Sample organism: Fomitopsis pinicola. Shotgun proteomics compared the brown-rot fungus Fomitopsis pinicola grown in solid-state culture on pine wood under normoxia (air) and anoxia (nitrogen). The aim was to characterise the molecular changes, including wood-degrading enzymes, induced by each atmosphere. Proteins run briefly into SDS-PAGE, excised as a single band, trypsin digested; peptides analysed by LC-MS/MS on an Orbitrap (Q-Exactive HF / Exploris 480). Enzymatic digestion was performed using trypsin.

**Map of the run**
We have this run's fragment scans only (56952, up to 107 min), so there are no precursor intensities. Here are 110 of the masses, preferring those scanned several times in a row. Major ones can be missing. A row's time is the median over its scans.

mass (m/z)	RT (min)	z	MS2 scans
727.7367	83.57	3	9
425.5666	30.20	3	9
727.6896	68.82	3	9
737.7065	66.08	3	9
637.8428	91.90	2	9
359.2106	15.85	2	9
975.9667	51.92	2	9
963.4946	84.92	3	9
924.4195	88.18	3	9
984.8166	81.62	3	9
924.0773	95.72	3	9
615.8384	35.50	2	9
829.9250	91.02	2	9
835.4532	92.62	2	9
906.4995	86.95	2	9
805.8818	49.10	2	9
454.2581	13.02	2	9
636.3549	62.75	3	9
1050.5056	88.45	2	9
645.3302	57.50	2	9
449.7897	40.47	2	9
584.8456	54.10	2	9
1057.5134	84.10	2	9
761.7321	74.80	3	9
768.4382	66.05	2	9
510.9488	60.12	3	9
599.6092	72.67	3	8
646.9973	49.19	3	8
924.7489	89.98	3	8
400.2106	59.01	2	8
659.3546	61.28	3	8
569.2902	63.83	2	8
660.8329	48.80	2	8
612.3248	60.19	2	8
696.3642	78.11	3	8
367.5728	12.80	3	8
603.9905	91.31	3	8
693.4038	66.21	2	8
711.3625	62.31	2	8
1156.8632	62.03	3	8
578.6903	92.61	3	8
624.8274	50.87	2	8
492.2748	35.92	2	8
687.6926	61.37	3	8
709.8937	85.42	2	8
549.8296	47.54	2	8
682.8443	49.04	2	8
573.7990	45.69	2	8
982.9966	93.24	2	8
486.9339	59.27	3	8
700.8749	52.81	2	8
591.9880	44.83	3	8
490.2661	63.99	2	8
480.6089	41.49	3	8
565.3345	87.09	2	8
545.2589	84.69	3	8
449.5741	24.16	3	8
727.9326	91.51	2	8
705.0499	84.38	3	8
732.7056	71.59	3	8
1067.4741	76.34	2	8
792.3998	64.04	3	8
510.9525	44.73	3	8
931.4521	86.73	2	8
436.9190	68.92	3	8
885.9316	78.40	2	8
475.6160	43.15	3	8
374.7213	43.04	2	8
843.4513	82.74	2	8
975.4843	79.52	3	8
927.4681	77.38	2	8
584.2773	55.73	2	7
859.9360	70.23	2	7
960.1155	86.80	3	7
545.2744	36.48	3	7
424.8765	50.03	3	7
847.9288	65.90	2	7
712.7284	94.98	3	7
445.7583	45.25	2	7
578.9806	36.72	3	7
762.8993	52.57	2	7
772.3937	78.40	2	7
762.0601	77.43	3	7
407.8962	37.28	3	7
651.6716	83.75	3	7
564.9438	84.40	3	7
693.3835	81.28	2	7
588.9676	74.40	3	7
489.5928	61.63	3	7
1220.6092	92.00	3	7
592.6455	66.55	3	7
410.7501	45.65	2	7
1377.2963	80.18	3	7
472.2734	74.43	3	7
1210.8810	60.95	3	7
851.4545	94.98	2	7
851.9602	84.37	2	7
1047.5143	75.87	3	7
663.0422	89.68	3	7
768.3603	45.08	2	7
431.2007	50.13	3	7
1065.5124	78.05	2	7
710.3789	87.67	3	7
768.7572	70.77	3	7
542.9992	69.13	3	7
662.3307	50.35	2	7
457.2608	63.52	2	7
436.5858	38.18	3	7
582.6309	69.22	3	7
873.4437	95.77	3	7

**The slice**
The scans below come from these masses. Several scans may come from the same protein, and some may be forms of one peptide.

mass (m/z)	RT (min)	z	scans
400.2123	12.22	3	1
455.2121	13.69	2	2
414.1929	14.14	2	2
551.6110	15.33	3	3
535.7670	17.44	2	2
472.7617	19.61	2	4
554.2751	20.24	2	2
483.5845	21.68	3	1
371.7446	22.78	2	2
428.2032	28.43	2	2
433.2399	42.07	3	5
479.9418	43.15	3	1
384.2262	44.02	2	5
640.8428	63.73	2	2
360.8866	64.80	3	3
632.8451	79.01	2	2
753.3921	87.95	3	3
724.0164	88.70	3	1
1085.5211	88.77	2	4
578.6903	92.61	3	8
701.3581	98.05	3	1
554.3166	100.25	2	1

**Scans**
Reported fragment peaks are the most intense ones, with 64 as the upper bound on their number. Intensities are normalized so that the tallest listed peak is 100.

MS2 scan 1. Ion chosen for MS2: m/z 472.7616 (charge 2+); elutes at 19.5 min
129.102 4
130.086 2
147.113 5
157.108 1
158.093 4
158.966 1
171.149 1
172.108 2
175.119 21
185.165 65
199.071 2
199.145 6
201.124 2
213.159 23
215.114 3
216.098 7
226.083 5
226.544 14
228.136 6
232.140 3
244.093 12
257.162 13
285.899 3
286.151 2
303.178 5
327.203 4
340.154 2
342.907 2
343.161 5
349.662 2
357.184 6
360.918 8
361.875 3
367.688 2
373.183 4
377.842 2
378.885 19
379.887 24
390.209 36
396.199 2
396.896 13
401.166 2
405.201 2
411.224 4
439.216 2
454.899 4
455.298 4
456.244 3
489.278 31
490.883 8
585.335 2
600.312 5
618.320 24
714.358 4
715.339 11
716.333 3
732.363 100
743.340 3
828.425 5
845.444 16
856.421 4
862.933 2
Identified fragments:
- y1, 175.12
- y2, 232.14
- y3, 303.18
- y4, 390.21
- y5, 489.28
- y6, 618.32
- y7, 732.36
- y8, 845.44
- b2, 213.16
- b3, 327.20
- b4, 456.24
- y1-H2O, 157.11
- y1-NH3, 158.09
- y2-NH3, 215.11
- y3-NH3, 286.15
- y4-NH3, 373.18
- y6-H2O, 600.31
- y7-H2O, 714.36
- y7-NH3, 715.34
- y8-NH3, 828.43
- b4-NH3, 439.22
- a2, 185.17
- SAG internal, 216.10
- NE-H2O internal, 226.08
- LN internal, 228.14
- NE internal, 244.09
- NEV internal, 343.16
Peptide: VLNEVSAGR - 99%
From: Alpha-1,4 glucan phosphorylase (FOMPIDRAFT_1124792, S8FLU7, Fomitopsis schrenkii)

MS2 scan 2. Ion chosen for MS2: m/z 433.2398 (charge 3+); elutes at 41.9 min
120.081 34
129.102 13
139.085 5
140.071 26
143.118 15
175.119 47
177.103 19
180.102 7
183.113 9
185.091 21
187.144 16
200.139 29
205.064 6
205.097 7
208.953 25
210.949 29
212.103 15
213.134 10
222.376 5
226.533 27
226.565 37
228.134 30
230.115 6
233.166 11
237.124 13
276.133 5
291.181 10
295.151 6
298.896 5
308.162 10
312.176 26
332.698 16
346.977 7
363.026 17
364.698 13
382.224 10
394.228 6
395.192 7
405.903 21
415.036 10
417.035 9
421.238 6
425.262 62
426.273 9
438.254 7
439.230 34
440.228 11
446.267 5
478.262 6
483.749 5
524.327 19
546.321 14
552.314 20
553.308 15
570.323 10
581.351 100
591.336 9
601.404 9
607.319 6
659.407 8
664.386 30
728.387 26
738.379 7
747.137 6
Identified fragments:
- y1, 175.12
- y2, 312.18
- y3, 425.26
- y3++, 213.13
- y4, 524.33
- y5, 581.35
- y5++, 291.18
- y6, 728.39
- y6++, 364.70
- y7++, 421.24
- y8++, 478.26
- b2, 230.12
- b5, 570.32
- y2-NH3, 295.15
- y6-CH4SO, 664.39
- y6-CH4SO++, 332.70
- b2-H2O, 212.10
- b4-H2O, 439.23
- b5-H2O, 552.31
- LN-CO internal, 200.14
- M(+15.99)G internal, 205.06
- LN internal, 228.13
Peptide: QTLNIM(+15.99)GVIHR - 99%
From: Alpha-1,4 glucan phosphorylase (FOMPIDRAFT_1124792, S8FLU7, Fomitopsis schrenkii)

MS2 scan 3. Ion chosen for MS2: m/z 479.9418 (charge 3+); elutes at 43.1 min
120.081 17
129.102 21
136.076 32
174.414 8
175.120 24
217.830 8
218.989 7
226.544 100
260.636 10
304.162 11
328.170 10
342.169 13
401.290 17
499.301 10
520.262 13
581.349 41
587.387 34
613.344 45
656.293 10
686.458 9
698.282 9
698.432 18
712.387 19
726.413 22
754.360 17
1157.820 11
Identified fragments:
- y1, 175.12
- y5, 581.35
- y6, 712.39
- b4, 499.30
- b5, 613.34
- b6, 726.41
- a6, 698.43
Peptide: RQTLNIMGVIHR - 90%
From: Alpha-1,4 glucan phosphorylase (FOMPIDRAFT_1124792, S8FLU7, Fomitopsis schrenkii)
Further peaks fit a co-eluting peptide: RHPEYAVSVLLR (3+, m/z 480.61): y3 401.29, b4 520.26, y5 587.39, y6 686.46, b6 754.36

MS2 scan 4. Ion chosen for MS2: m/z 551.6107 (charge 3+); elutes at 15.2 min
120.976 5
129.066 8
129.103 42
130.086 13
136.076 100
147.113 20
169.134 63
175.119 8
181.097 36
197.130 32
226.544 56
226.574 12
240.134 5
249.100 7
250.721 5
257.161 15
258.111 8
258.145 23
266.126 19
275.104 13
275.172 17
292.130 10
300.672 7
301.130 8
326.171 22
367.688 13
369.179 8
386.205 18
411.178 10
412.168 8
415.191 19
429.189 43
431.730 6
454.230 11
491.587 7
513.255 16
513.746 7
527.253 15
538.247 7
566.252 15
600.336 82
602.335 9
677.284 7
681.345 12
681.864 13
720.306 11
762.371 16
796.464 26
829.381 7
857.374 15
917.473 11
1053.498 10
Identified fragments:
- y1, 147.11
- y2, 275.17
- y5, 600.34
- y5++, 300.67
- y7, 796.46
- y11++, 681.35
- b2, 292.13
- b3, 429.19
- b5, 720.31
- b6, 857.37
- b8, 1053.50
- b8++, 527.25
- y1-H2O, 129.10
- y1-NH3, 130.09
- y2-H2O, 257.16
- y2-NH3, 258.15
- y3-H2O, 386.21
- b2-NH3, 275.10
- b3-H2O, 411.18
- b3-NH3, 412.17
- a6, 829.38
- PV-CO internal, 169.13
- PV internal, 197.13
- EQ internal, 258.11
- QH internal, 266.13
- YH internal, 301.13
- PVE internal, 326.17
- PVEQ internal, 454.23
- HQYH internal, 566.25
- Y immonium, 136.08
Peptide: YQHQYHPVPVEQK - 99%
From: Alpha-1,4 glucan phosphorylase (FOMPIDRAFT_1124792, S8FLU7, Fomitopsis schrenkii)

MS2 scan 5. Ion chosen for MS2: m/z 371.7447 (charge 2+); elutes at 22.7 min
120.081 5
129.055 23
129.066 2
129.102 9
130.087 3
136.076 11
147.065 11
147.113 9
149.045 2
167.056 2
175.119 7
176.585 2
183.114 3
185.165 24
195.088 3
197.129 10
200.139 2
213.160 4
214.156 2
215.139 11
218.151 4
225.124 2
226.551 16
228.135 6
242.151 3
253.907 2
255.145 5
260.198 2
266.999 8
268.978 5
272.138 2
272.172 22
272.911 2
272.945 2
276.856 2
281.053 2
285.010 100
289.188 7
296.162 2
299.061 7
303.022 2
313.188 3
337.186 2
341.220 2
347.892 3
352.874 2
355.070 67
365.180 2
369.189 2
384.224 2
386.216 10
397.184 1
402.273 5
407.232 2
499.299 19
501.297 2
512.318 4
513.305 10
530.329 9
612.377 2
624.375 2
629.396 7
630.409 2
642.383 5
Identified fragments:
- y1, 147.11
- y2, 218.15
- y3, 289.19
- y4, 402.27
- y5, 530.33
- y6, 629.40
- b2, 213.16
- b3, 341.22
- y1-H2O, 129.10
- y1-NH3, 130.09
- y2-H2O, 200.14
- y5-NH3, 513.31
- y6-NH3, 612.38
- a2, 185.17
Peptide: LVQLAAK - 95%
From: Oligosaccharyl transferase subunit OST3/OST6 family (FOMPIDRAFT_1154953, S8EPV9, Fomitopsis schrenkii)

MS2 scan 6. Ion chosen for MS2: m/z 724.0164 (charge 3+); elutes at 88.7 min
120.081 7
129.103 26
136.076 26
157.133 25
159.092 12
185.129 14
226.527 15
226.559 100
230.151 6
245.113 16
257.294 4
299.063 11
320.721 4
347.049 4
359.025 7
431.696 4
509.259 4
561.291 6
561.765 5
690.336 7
Identified fragments:
- y2, 245.11
- y5, 561.29
- y6, 690.34
- b2, 185.13
- a2, 157.13
- Y immonium, 136.08
- W immonium, 159.09
Peptide: AIIDYAQEYWNIESTKPE - 60%
From: Alpha-1,4 glucan phosphorylase (FOMPIDRAFT_1124792, S8FLU7, Fomitopsis schrenkii), if the peptide is right

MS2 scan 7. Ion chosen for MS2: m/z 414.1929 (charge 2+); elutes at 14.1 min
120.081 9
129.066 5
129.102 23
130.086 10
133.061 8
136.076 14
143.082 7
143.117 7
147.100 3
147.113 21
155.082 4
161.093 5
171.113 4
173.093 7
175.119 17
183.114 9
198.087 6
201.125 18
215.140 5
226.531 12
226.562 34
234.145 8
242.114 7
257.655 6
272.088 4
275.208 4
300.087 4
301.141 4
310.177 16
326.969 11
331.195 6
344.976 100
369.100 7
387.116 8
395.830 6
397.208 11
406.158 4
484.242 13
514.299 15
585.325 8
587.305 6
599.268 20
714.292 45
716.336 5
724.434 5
Identified fragments:
- y1, 147.11
- y2, 310.18
- y3, 397.21
- y4, 484.24
- y5, 599.27
- y6, 714.29
- y1-H2O, 129.10
- y1-NH3, 130.09
- a2, 201.13
- Y immonium, 136.08
Peptide: LDDSSYK - 99%
From: Oligosaccharyl transferase subunit OST3/OST6 family (FOMPIDRAFT_1154953, S8EPV9, Fomitopsis schrenkii)

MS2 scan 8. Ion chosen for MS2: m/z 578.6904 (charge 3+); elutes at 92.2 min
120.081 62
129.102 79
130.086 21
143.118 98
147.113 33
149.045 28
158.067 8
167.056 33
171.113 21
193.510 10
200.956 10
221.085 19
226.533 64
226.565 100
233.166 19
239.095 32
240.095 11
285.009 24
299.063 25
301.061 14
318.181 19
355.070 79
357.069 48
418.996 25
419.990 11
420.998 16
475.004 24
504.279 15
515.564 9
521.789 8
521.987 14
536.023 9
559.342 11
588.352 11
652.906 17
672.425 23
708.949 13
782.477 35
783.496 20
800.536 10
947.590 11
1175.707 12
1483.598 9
Identified fragments:
- y1, 147.11
- y5, 559.34
- y6, 672.43
- y8, 947.59
- y12++, 708.95
- y13++, 782.48
- y13+++, 521.99
- b2, 171.11
- b3, 318.18
- b10, 1175.71
- b10++, 588.35
- y1-H2O, 129.10
- y1-NH3, 130.09
- y7-NH3, 783.50
- a2, 143.12
- FLKD internal, 504.28
- F immonium, 120.08
Peptide: AVFLKDLFKLEGLLK - 99%
From: Alpha-1,4 glucan phosphorylase (FOMPIDRAFT_1124792, S8FLU7, Fomitopsis schrenkii)

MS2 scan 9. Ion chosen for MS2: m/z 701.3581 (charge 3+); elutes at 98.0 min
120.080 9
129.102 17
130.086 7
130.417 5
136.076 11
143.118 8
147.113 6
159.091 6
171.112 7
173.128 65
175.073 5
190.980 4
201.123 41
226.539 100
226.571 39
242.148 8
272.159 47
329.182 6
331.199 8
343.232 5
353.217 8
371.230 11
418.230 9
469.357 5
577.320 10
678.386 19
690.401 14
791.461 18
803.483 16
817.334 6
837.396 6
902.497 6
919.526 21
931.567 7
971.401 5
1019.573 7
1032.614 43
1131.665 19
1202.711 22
Identified fragments:
- y1, 147.11
- y5, 577.32
- y6, 690.40
- y7, 803.48
- y10, 1131.67
- b6, 817.33
- b8, 971.40
- y1-H2O, 129.10
- y1-NH3, 130.09
- y3-H2O, 343.23
- W immonium, 159.09
Peptide: WLDQC(+57.02)NPGLSQLISETLK - 90%
From: Alpha-1,4 glucan phosphorylase (FOMPIDRAFT_1124792, S8FLU7, Fomitopsis schrenkii)
Further peaks fit a co-eluting peptide: SIAVLQLFLSSPK (2+, m/z 701.92): b2 201.12, b3 272.16, y3 331.20, b4 371.23, y4 418.23, y6 678.39, y8 919.53, y9 1032.61, y11 1202.71

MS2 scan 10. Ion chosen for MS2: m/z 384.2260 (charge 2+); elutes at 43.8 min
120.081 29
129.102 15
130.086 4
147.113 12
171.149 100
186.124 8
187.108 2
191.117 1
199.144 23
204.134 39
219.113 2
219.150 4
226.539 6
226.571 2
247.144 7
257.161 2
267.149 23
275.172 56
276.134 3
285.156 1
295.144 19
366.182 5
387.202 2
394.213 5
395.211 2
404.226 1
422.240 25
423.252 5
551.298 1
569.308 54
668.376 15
Identified fragments:
- y1, 147.11
- y2, 204.13
- y3, 275.17
- y4, 422.24
- y5, 569.31
- y5++, 285.16
- y6, 668.38
- b2, 199.14
- y1-H2O, 129.10
- y1-NH3, 130.09
- y2-H2O, 186.12
- y2-NH3, 187.11
- y3-H2O, 257.16
- a2, 171.15
- FA-CO internal, 191.12
- FA internal, 219.11
- VF-CO internal, 219.15
- VF internal, 247.14
- FF-CO internal, 267.15
- FAG internal, 276.13
- FF internal, 295.14
- FFA internal, 366.18
- VFF internal, 394.21
- F immonium, 120.08
Peptide: VVFFAGK - 99%
From: Alpha-1,4 glucan phosphorylase (FOMPIDRAFT_1124792, S8FLU7, Fomitopsis schrenkii)

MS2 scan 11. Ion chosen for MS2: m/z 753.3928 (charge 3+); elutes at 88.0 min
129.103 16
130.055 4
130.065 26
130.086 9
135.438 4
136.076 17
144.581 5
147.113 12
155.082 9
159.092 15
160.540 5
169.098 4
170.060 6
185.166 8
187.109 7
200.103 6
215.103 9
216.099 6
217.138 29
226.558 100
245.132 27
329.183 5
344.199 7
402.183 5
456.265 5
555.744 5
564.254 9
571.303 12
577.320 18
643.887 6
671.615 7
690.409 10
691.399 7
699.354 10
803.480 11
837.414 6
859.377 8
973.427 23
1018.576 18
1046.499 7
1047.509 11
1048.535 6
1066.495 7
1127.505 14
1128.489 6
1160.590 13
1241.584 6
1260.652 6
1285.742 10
Against scan 9, the neutral mass is about 156.10 Da heavier. The peaks in common include that scan's y1, y5, y6 and y7. Moved by the same mass: scan 9's b6 to 973.43 (b7 here), b8 to 1127.51 (b9 here).
Identified fragments:
- y1, 147.11
- y5, 577.32
- y6, 690.41
- y7, 803.48
- y9, 1018.58
- y12, 1285.74
- b3, 456.27
- b4, 571.30
- b5, 699.35
- b6, 859.38
- b7, 973.43
- b9, 1127.51
- b9++, 564.25
- y1-H2O, 129.10
- y1-NH3, 130.09
- y13-H2O++, 691.40
- b9-NH3++, 555.74
- b18-H2O++, 1047.51
- LSQ internal, 329.18
- W immonium, 159.09
Peptide: RWLDQC(+57.02)NPGLSQLISETLK - 99%
From: Alpha-1,4 glucan phosphorylase (FOMPIDRAFT_1124792, S8FLU7, Fomitopsis schrenkii)

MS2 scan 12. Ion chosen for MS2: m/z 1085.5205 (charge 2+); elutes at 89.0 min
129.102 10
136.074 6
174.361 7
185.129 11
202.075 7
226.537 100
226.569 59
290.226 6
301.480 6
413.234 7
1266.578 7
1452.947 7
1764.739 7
Identified fragments:
- y10, 1266.58
- b2, 185.13
- b4, 413.23
- Y immonium, 136.07
Peptide: AIIDYAQEYWNIESTKPE - 60%
From: Alpha-1,4 glucan phosphorylase (FOMPIDRAFT_1124792, S8FLU7, Fomitopsis schrenkii), if the peptide is right

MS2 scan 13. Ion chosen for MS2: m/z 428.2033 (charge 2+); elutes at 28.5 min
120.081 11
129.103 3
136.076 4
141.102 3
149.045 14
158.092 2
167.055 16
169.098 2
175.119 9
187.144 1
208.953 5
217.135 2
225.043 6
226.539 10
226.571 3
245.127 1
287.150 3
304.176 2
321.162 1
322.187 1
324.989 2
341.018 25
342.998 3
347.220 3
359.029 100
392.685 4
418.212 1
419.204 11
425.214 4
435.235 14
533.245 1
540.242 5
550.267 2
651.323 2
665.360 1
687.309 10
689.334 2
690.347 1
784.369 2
Identified fragments:
- y1, 175.12
- y3, 425.21
- y4, 540.24
- y5, 687.31
- y6, 784.37
- y6++, 392.69
- b2, 169.10
- y1-NH3, 158.09
- y2-NH3, 245.13
- a2, 141.10
- F immonium, 120.08
- Y immonium, 136.08
Peptide: APFDYSR - 99%
From: Oligosaccharyl transferase subunit OST3/OST6 family (FOMPIDRAFT_1154953, S8EPV9, Fomitopsis schrenkii)

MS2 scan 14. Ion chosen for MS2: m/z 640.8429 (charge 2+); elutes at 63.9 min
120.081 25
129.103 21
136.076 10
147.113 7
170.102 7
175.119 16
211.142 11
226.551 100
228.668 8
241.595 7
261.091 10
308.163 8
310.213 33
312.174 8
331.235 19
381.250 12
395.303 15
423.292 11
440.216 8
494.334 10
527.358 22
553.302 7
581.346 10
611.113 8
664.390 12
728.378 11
Against scan 2, the neutral mass is about 17.03 Da lighter. The peaks in common include scan 2's y1, y2, y5 and y6. Shifted by that mass: scan 2's b5 to 553.30.
Identified fragments:
- y1, 175.12
- y2, 312.17
- y5, 581.35
- y6, 728.38
- b4, 440.22
- b5, 553.30
- y6-CH4SO, 664.39
- b3-H2O, 308.16
Peptide: (-17.03)-QTLNIM(+15.99)GVIHR - 99%
From: Alpha-1,4 glucan phosphorylase (FOMPIDRAFT_1124792, S8FLU7, Fomitopsis schrenkii)

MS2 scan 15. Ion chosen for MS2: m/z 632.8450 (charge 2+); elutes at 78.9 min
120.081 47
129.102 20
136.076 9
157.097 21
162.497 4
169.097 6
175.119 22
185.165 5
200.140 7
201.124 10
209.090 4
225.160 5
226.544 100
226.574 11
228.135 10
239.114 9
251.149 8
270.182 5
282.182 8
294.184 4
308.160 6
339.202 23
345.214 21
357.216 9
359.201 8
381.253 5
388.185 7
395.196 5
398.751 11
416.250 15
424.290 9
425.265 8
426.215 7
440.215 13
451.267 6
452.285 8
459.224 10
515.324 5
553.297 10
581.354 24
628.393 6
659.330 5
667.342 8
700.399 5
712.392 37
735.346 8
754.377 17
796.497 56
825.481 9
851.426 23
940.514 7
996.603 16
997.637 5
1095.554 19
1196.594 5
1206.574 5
Compared with scan 14, the neutral mass is about 16.00 Da lighter. The peaks in common include that scan's b4, b5, y1 and y5. Shifted by that mass: that scan's y6 to 712.39.
Identified fragments:
- y1, 175.12
- y3, 425.27
- y5, 581.35
- y6, 712.39
- y7, 825.48
- b4, 440.22
- b5, 553.30
- b3-H2O, 308.16
Peptide: (-17.03)-QTLNIMGVIHR - 99%
From: Alpha-1,4 glucan phosphorylase (FOMPIDRAFT_1124792, S8FLU7, Fomitopsis schrenkii)
Further peaks fit a co-eluting peptide: VGFFLHTPFPSSEIYR (3+, m/z 632.99): b2 157.10, y3 451.27, y5 667.34, y6 754.38, y7 851.43, y9 1095.55, y10 1196.59

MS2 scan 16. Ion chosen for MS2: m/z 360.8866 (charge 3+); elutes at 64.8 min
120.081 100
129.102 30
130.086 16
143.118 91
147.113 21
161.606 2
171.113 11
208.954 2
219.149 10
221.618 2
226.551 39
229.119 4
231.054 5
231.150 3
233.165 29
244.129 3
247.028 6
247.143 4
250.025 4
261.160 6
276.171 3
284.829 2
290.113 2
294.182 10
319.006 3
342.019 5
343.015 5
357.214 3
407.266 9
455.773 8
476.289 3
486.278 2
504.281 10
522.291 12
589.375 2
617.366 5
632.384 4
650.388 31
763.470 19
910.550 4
Against scan 8, this peptide measures about 653.41 Da lighter. Recurring here: scan 8's b2 and y1. Shifted by that mass, divided by the ion's charge: scan 8's y8 to 294.18 (y2 here), y13++ to 455.77 (y7++ here).
Identified fragments:
- y1, 147.11
- y2, 294.18
- y3, 407.27
- y4, 522.29
- y5, 650.39
- y6, 763.47
- y7, 910.55
- y7++, 455.77
- b2, 171.11
- y1-H2O, 129.10
- y1-NH3, 130.09
- y2-H2O, 276.17
- y4-H2O, 504.28
- y5-H2O, 632.38
- a2, 143.12
- VF-CO internal, 219.15
- DL internal, 229.12
- FL-CO internal, 233.17
- KD internal, 244.13
- VF internal, 247.14
- FL internal, 261.16
- LKD internal, 357.21
- F immonium, 120.08
Peptide: AVFLKDLFK - 99%
From: Alpha-1,4 glucan phosphorylase (FOMPIDRAFT_1124792, S8FLU7, Fomitopsis schrenkii)

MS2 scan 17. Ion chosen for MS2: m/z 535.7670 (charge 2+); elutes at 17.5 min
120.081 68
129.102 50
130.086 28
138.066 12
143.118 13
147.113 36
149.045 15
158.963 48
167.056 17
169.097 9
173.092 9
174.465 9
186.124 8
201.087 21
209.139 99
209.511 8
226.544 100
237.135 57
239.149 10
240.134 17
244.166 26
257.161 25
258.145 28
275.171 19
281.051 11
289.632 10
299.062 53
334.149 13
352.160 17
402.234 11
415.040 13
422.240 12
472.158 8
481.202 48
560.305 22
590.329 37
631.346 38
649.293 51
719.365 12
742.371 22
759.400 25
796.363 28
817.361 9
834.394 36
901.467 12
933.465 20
Identified fragments:
- y1, 147.11
- y2, 275.17
- y3, 422.24
- y5, 590.33
- y6, 719.37
- y7, 834.39
- y8, 933.47
- b2, 237.14
- b3, 352.16
- b4, 481.20
- b5++, 289.63
- b6, 649.29
- b7, 796.36
- y1-H2O, 129.10
- y1-NH3, 130.09
- y2-H2O, 257.16
- y2-NH3, 258.15
- b3-H2O, 334.15
- a2, 209.14
- PA internal, 169.10
- F immonium, 120.08
Peptide: HVDEPAFQK - 99%
From: Alpha-1,4 glucan phosphorylase (FOMPIDRAFT_1124792, S8FLU7, Fomitopsis schrenkii)

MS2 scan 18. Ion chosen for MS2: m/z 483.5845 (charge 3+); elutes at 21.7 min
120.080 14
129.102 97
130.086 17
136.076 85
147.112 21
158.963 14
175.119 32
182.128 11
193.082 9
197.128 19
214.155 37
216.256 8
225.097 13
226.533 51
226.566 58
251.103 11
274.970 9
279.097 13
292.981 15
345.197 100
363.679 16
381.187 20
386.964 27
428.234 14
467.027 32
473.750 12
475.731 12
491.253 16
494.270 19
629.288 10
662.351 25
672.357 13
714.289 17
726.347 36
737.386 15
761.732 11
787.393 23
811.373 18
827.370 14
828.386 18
Identified fragments:
- y1, 147.11
- y6, 714.29
- y7, 827.37
- b2, 225.10
- b4, 381.19
- b5, 494.27
- y1-H2O, 129.10
- y1-NH3, 130.09
- Y immonium, 136.08
Peptide: HSGVIKLDDSSYK - 99%
From: Oligosaccharyl transferase subunit OST3/OST6 family (FOMPIDRAFT_1154953, S8EPV9, Fomitopsis schrenkii)

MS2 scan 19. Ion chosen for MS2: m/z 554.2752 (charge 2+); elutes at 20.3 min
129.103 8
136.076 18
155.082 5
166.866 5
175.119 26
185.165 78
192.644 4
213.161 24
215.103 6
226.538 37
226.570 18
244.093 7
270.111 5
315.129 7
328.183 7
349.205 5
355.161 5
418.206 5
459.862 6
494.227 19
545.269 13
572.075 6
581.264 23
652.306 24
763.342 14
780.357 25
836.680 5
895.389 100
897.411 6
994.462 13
Identified fragments:
- y1, 175.12
- y3, 418.21
- y4, 581.26
- y5, 652.31
- y6, 780.36
- y7, 895.39
- y8, 994.46
- b2, 213.16
- b3, 328.18
- y6-NH3, 763.34
- a2, 185.17
- precursor-H2O++, 545.27
- VD internal, 215.10
- DQ internal, 244.09
- DQA internal, 315.13
- Y immonium, 136.08
Peptide: LVDQAYQDR - 99%
From: Alpha-1,4 glucan phosphorylase (FOMPIDRAFT_1124792, S8FLU7, Fomitopsis schrenkii)

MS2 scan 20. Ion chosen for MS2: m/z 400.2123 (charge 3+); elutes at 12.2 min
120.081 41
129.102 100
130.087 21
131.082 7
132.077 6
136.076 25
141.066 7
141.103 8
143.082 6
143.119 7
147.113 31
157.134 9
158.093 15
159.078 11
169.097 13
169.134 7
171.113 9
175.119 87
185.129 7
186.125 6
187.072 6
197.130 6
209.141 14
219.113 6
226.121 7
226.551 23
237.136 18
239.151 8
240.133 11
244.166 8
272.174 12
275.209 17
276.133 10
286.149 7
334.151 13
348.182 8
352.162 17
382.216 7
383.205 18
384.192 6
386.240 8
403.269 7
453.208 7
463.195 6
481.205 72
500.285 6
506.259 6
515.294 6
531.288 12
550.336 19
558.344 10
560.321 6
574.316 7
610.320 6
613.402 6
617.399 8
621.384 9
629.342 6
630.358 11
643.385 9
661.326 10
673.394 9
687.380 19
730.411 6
Against scan 17, the neutral mass is about 128.10 Da heavier. Recurring here: that scan's b2, b3, b4 and y1. Shifted by that mass: that scan's y2 to 403.27 (y3 here), y3 to 550.34 (y4 here).
Identified fragments:
- y1, 147.11
- y2, 275.21
- y3, 403.27
- y4, 550.34
- y9++, 531.29
- b2, 237.14
- b3, 352.16
- b4, 481.21
- y1-H2O, 129.10
- y1-NH3, 130.09
- y3-NH3, 386.24
- b3-H2O, 334.15
- b4-H2O, 463.20
- a2, 209.14
- a4, 453.21
- F immonium, 120.08
Peptide: HVDEPAFQKK - 99%
From: Alpha-1,4 glucan phosphorylase (FOMPIDRAFT_1124792, S8FLU7, Fomitopsis schrenkii)

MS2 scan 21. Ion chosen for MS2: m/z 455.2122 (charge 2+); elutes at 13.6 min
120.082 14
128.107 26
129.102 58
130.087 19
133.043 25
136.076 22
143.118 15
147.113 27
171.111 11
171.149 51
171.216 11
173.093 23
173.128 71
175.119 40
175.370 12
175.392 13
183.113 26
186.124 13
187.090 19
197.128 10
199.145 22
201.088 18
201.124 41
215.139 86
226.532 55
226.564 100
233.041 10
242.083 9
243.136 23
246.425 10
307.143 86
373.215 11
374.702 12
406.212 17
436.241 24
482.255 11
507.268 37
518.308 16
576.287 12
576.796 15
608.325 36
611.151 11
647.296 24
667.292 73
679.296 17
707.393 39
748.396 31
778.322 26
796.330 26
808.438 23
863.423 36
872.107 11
Identified fragments:
- y1, 147.11
- y2, 307.14
- y3, 406.21
- y4, 507.27
- y5, 667.29
- y6, 796.33
- b2, 243.14
- y1-H2O, 129.10
- y1-NH3, 130.09
- y6-H2O, 778.32
- a2, 215.14
- C(cam) immonium, 133.04
Peptide: LEC(+57.02)TVC(+57.02)K - 99%
From: Large ribosomal subunit protein eL42 (DAEQUDRAFT_692540, A0A165PL91, Daedalea quercina)

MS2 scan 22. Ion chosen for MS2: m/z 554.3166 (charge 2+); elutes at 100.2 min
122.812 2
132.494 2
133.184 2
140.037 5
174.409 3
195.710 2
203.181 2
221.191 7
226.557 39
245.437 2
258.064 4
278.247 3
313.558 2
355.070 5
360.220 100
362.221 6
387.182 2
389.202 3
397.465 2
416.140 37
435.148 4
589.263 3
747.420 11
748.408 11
Identified fragments: none
Peptide: no peptide assigned

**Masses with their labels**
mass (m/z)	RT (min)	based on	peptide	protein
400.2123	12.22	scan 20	HVDEPAFQKK	Alpha-1,4 glucan phosphorylase (S8FLU7)
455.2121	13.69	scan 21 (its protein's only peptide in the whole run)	LEC(+57.02)TVC(+57.02)K	Large ribosomal subunit protein eL42 (A0A165PL91) (rests on one peptide)
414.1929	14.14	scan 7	LDDSSYK	Oligosaccharyl transferase subunit OST3/OST6 family (S8EPV9)
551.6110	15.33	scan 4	YQHQYHPVPVEQK	Alpha-1,4 glucan phosphorylase (S8FLU7)
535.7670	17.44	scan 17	HVDEPAFQK	Alpha-1,4 glucan phosphorylase (S8FLU7)
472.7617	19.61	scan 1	VLNEVSAGR	Alpha-1,4 glucan phosphorylase (S8FLU7)
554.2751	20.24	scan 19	LVDQAYQDR	Alpha-1,4 glucan phosphorylase (S8FLU7)
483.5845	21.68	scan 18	HSGVIKLDDSSYK	Oligosaccharyl transferase subunit OST3/OST6 family (S8EPV9)
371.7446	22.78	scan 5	LVQLAAK	Oligosaccharyl transferase subunit OST3/OST6 family (S8EPV9)
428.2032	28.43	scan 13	APFDYSR	Oligosaccharyl transferase subunit OST3/OST6 family (S8EPV9)
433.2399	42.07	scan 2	QTLNIM(+15.99)GVIHR	Alpha-1,4 glucan phosphorylase (S8FLU7)
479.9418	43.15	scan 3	RQTLNIMGVIHR	Alpha-1,4 glucan phosphorylase (S8FLU7)
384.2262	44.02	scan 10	VVFFAGK	Alpha-1,4 glucan phosphorylase (S8FLU7)
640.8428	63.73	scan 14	(-17.03)-QTLNIM(+15.99)GVIHR	Alpha-1,4 glucan phosphorylase (S8FLU7)
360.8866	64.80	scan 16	AVFLKDLFK	Alpha-1,4 glucan phosphorylase (S8FLU7)
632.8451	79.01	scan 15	(-17.03)-QTLNIMGVIHR	Alpha-1,4 glucan phosphorylase (S8FLU7)
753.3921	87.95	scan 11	RWLDQC(+57.02)NPGLSQLISETLK	Alpha-1,4 glucan phosphorylase (S8FLU7)
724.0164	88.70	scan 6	AIIDYAQEYWNIESTKPE (uncertain)	Alpha-1,4 glucan phosphorylase (S8FLU7), if the peptide is right
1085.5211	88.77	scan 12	AIIDYAQEYWNIESTKPE (uncertain)	Alpha-1,4 glucan phosphorylase (S8FLU7), if the peptide is right
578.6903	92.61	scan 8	AVFLKDLFKLEGLLK	Alpha-1,4 glucan phosphorylase (S8FLU7)
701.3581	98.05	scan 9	WLDQC(+57.02)NPGLSQLISETLK	Alpha-1,4 glucan phosphorylase (S8FLU7)
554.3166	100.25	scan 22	unknown	-

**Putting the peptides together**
- Scans 1, 2, 3, 4, 8, 9, 10, 11, 14, 15, 16, 17, 19 and 20: 12 peptides of Alpha-1,4 glucan phosphorylase (FOMPIDRAFT_1124792, S8FLU7, Fomitopsis schrenkii). These scans cover residues 522-540, 544-568, 610-621, 640-646, 761-773, 780-788 and 823-831 of its 870 residues. Scans 6 and 12 may belong here too.
- Scans 5, 7, 13 and 18: 4 peptides of Oligosaccharyl transferase subunit OST3/OST6 family (FOMPIDRAFT_1154953, S8EPV9, Fomitopsis schrenkii). These scans cover residues 26-45 and 171-177 of its 315 residues.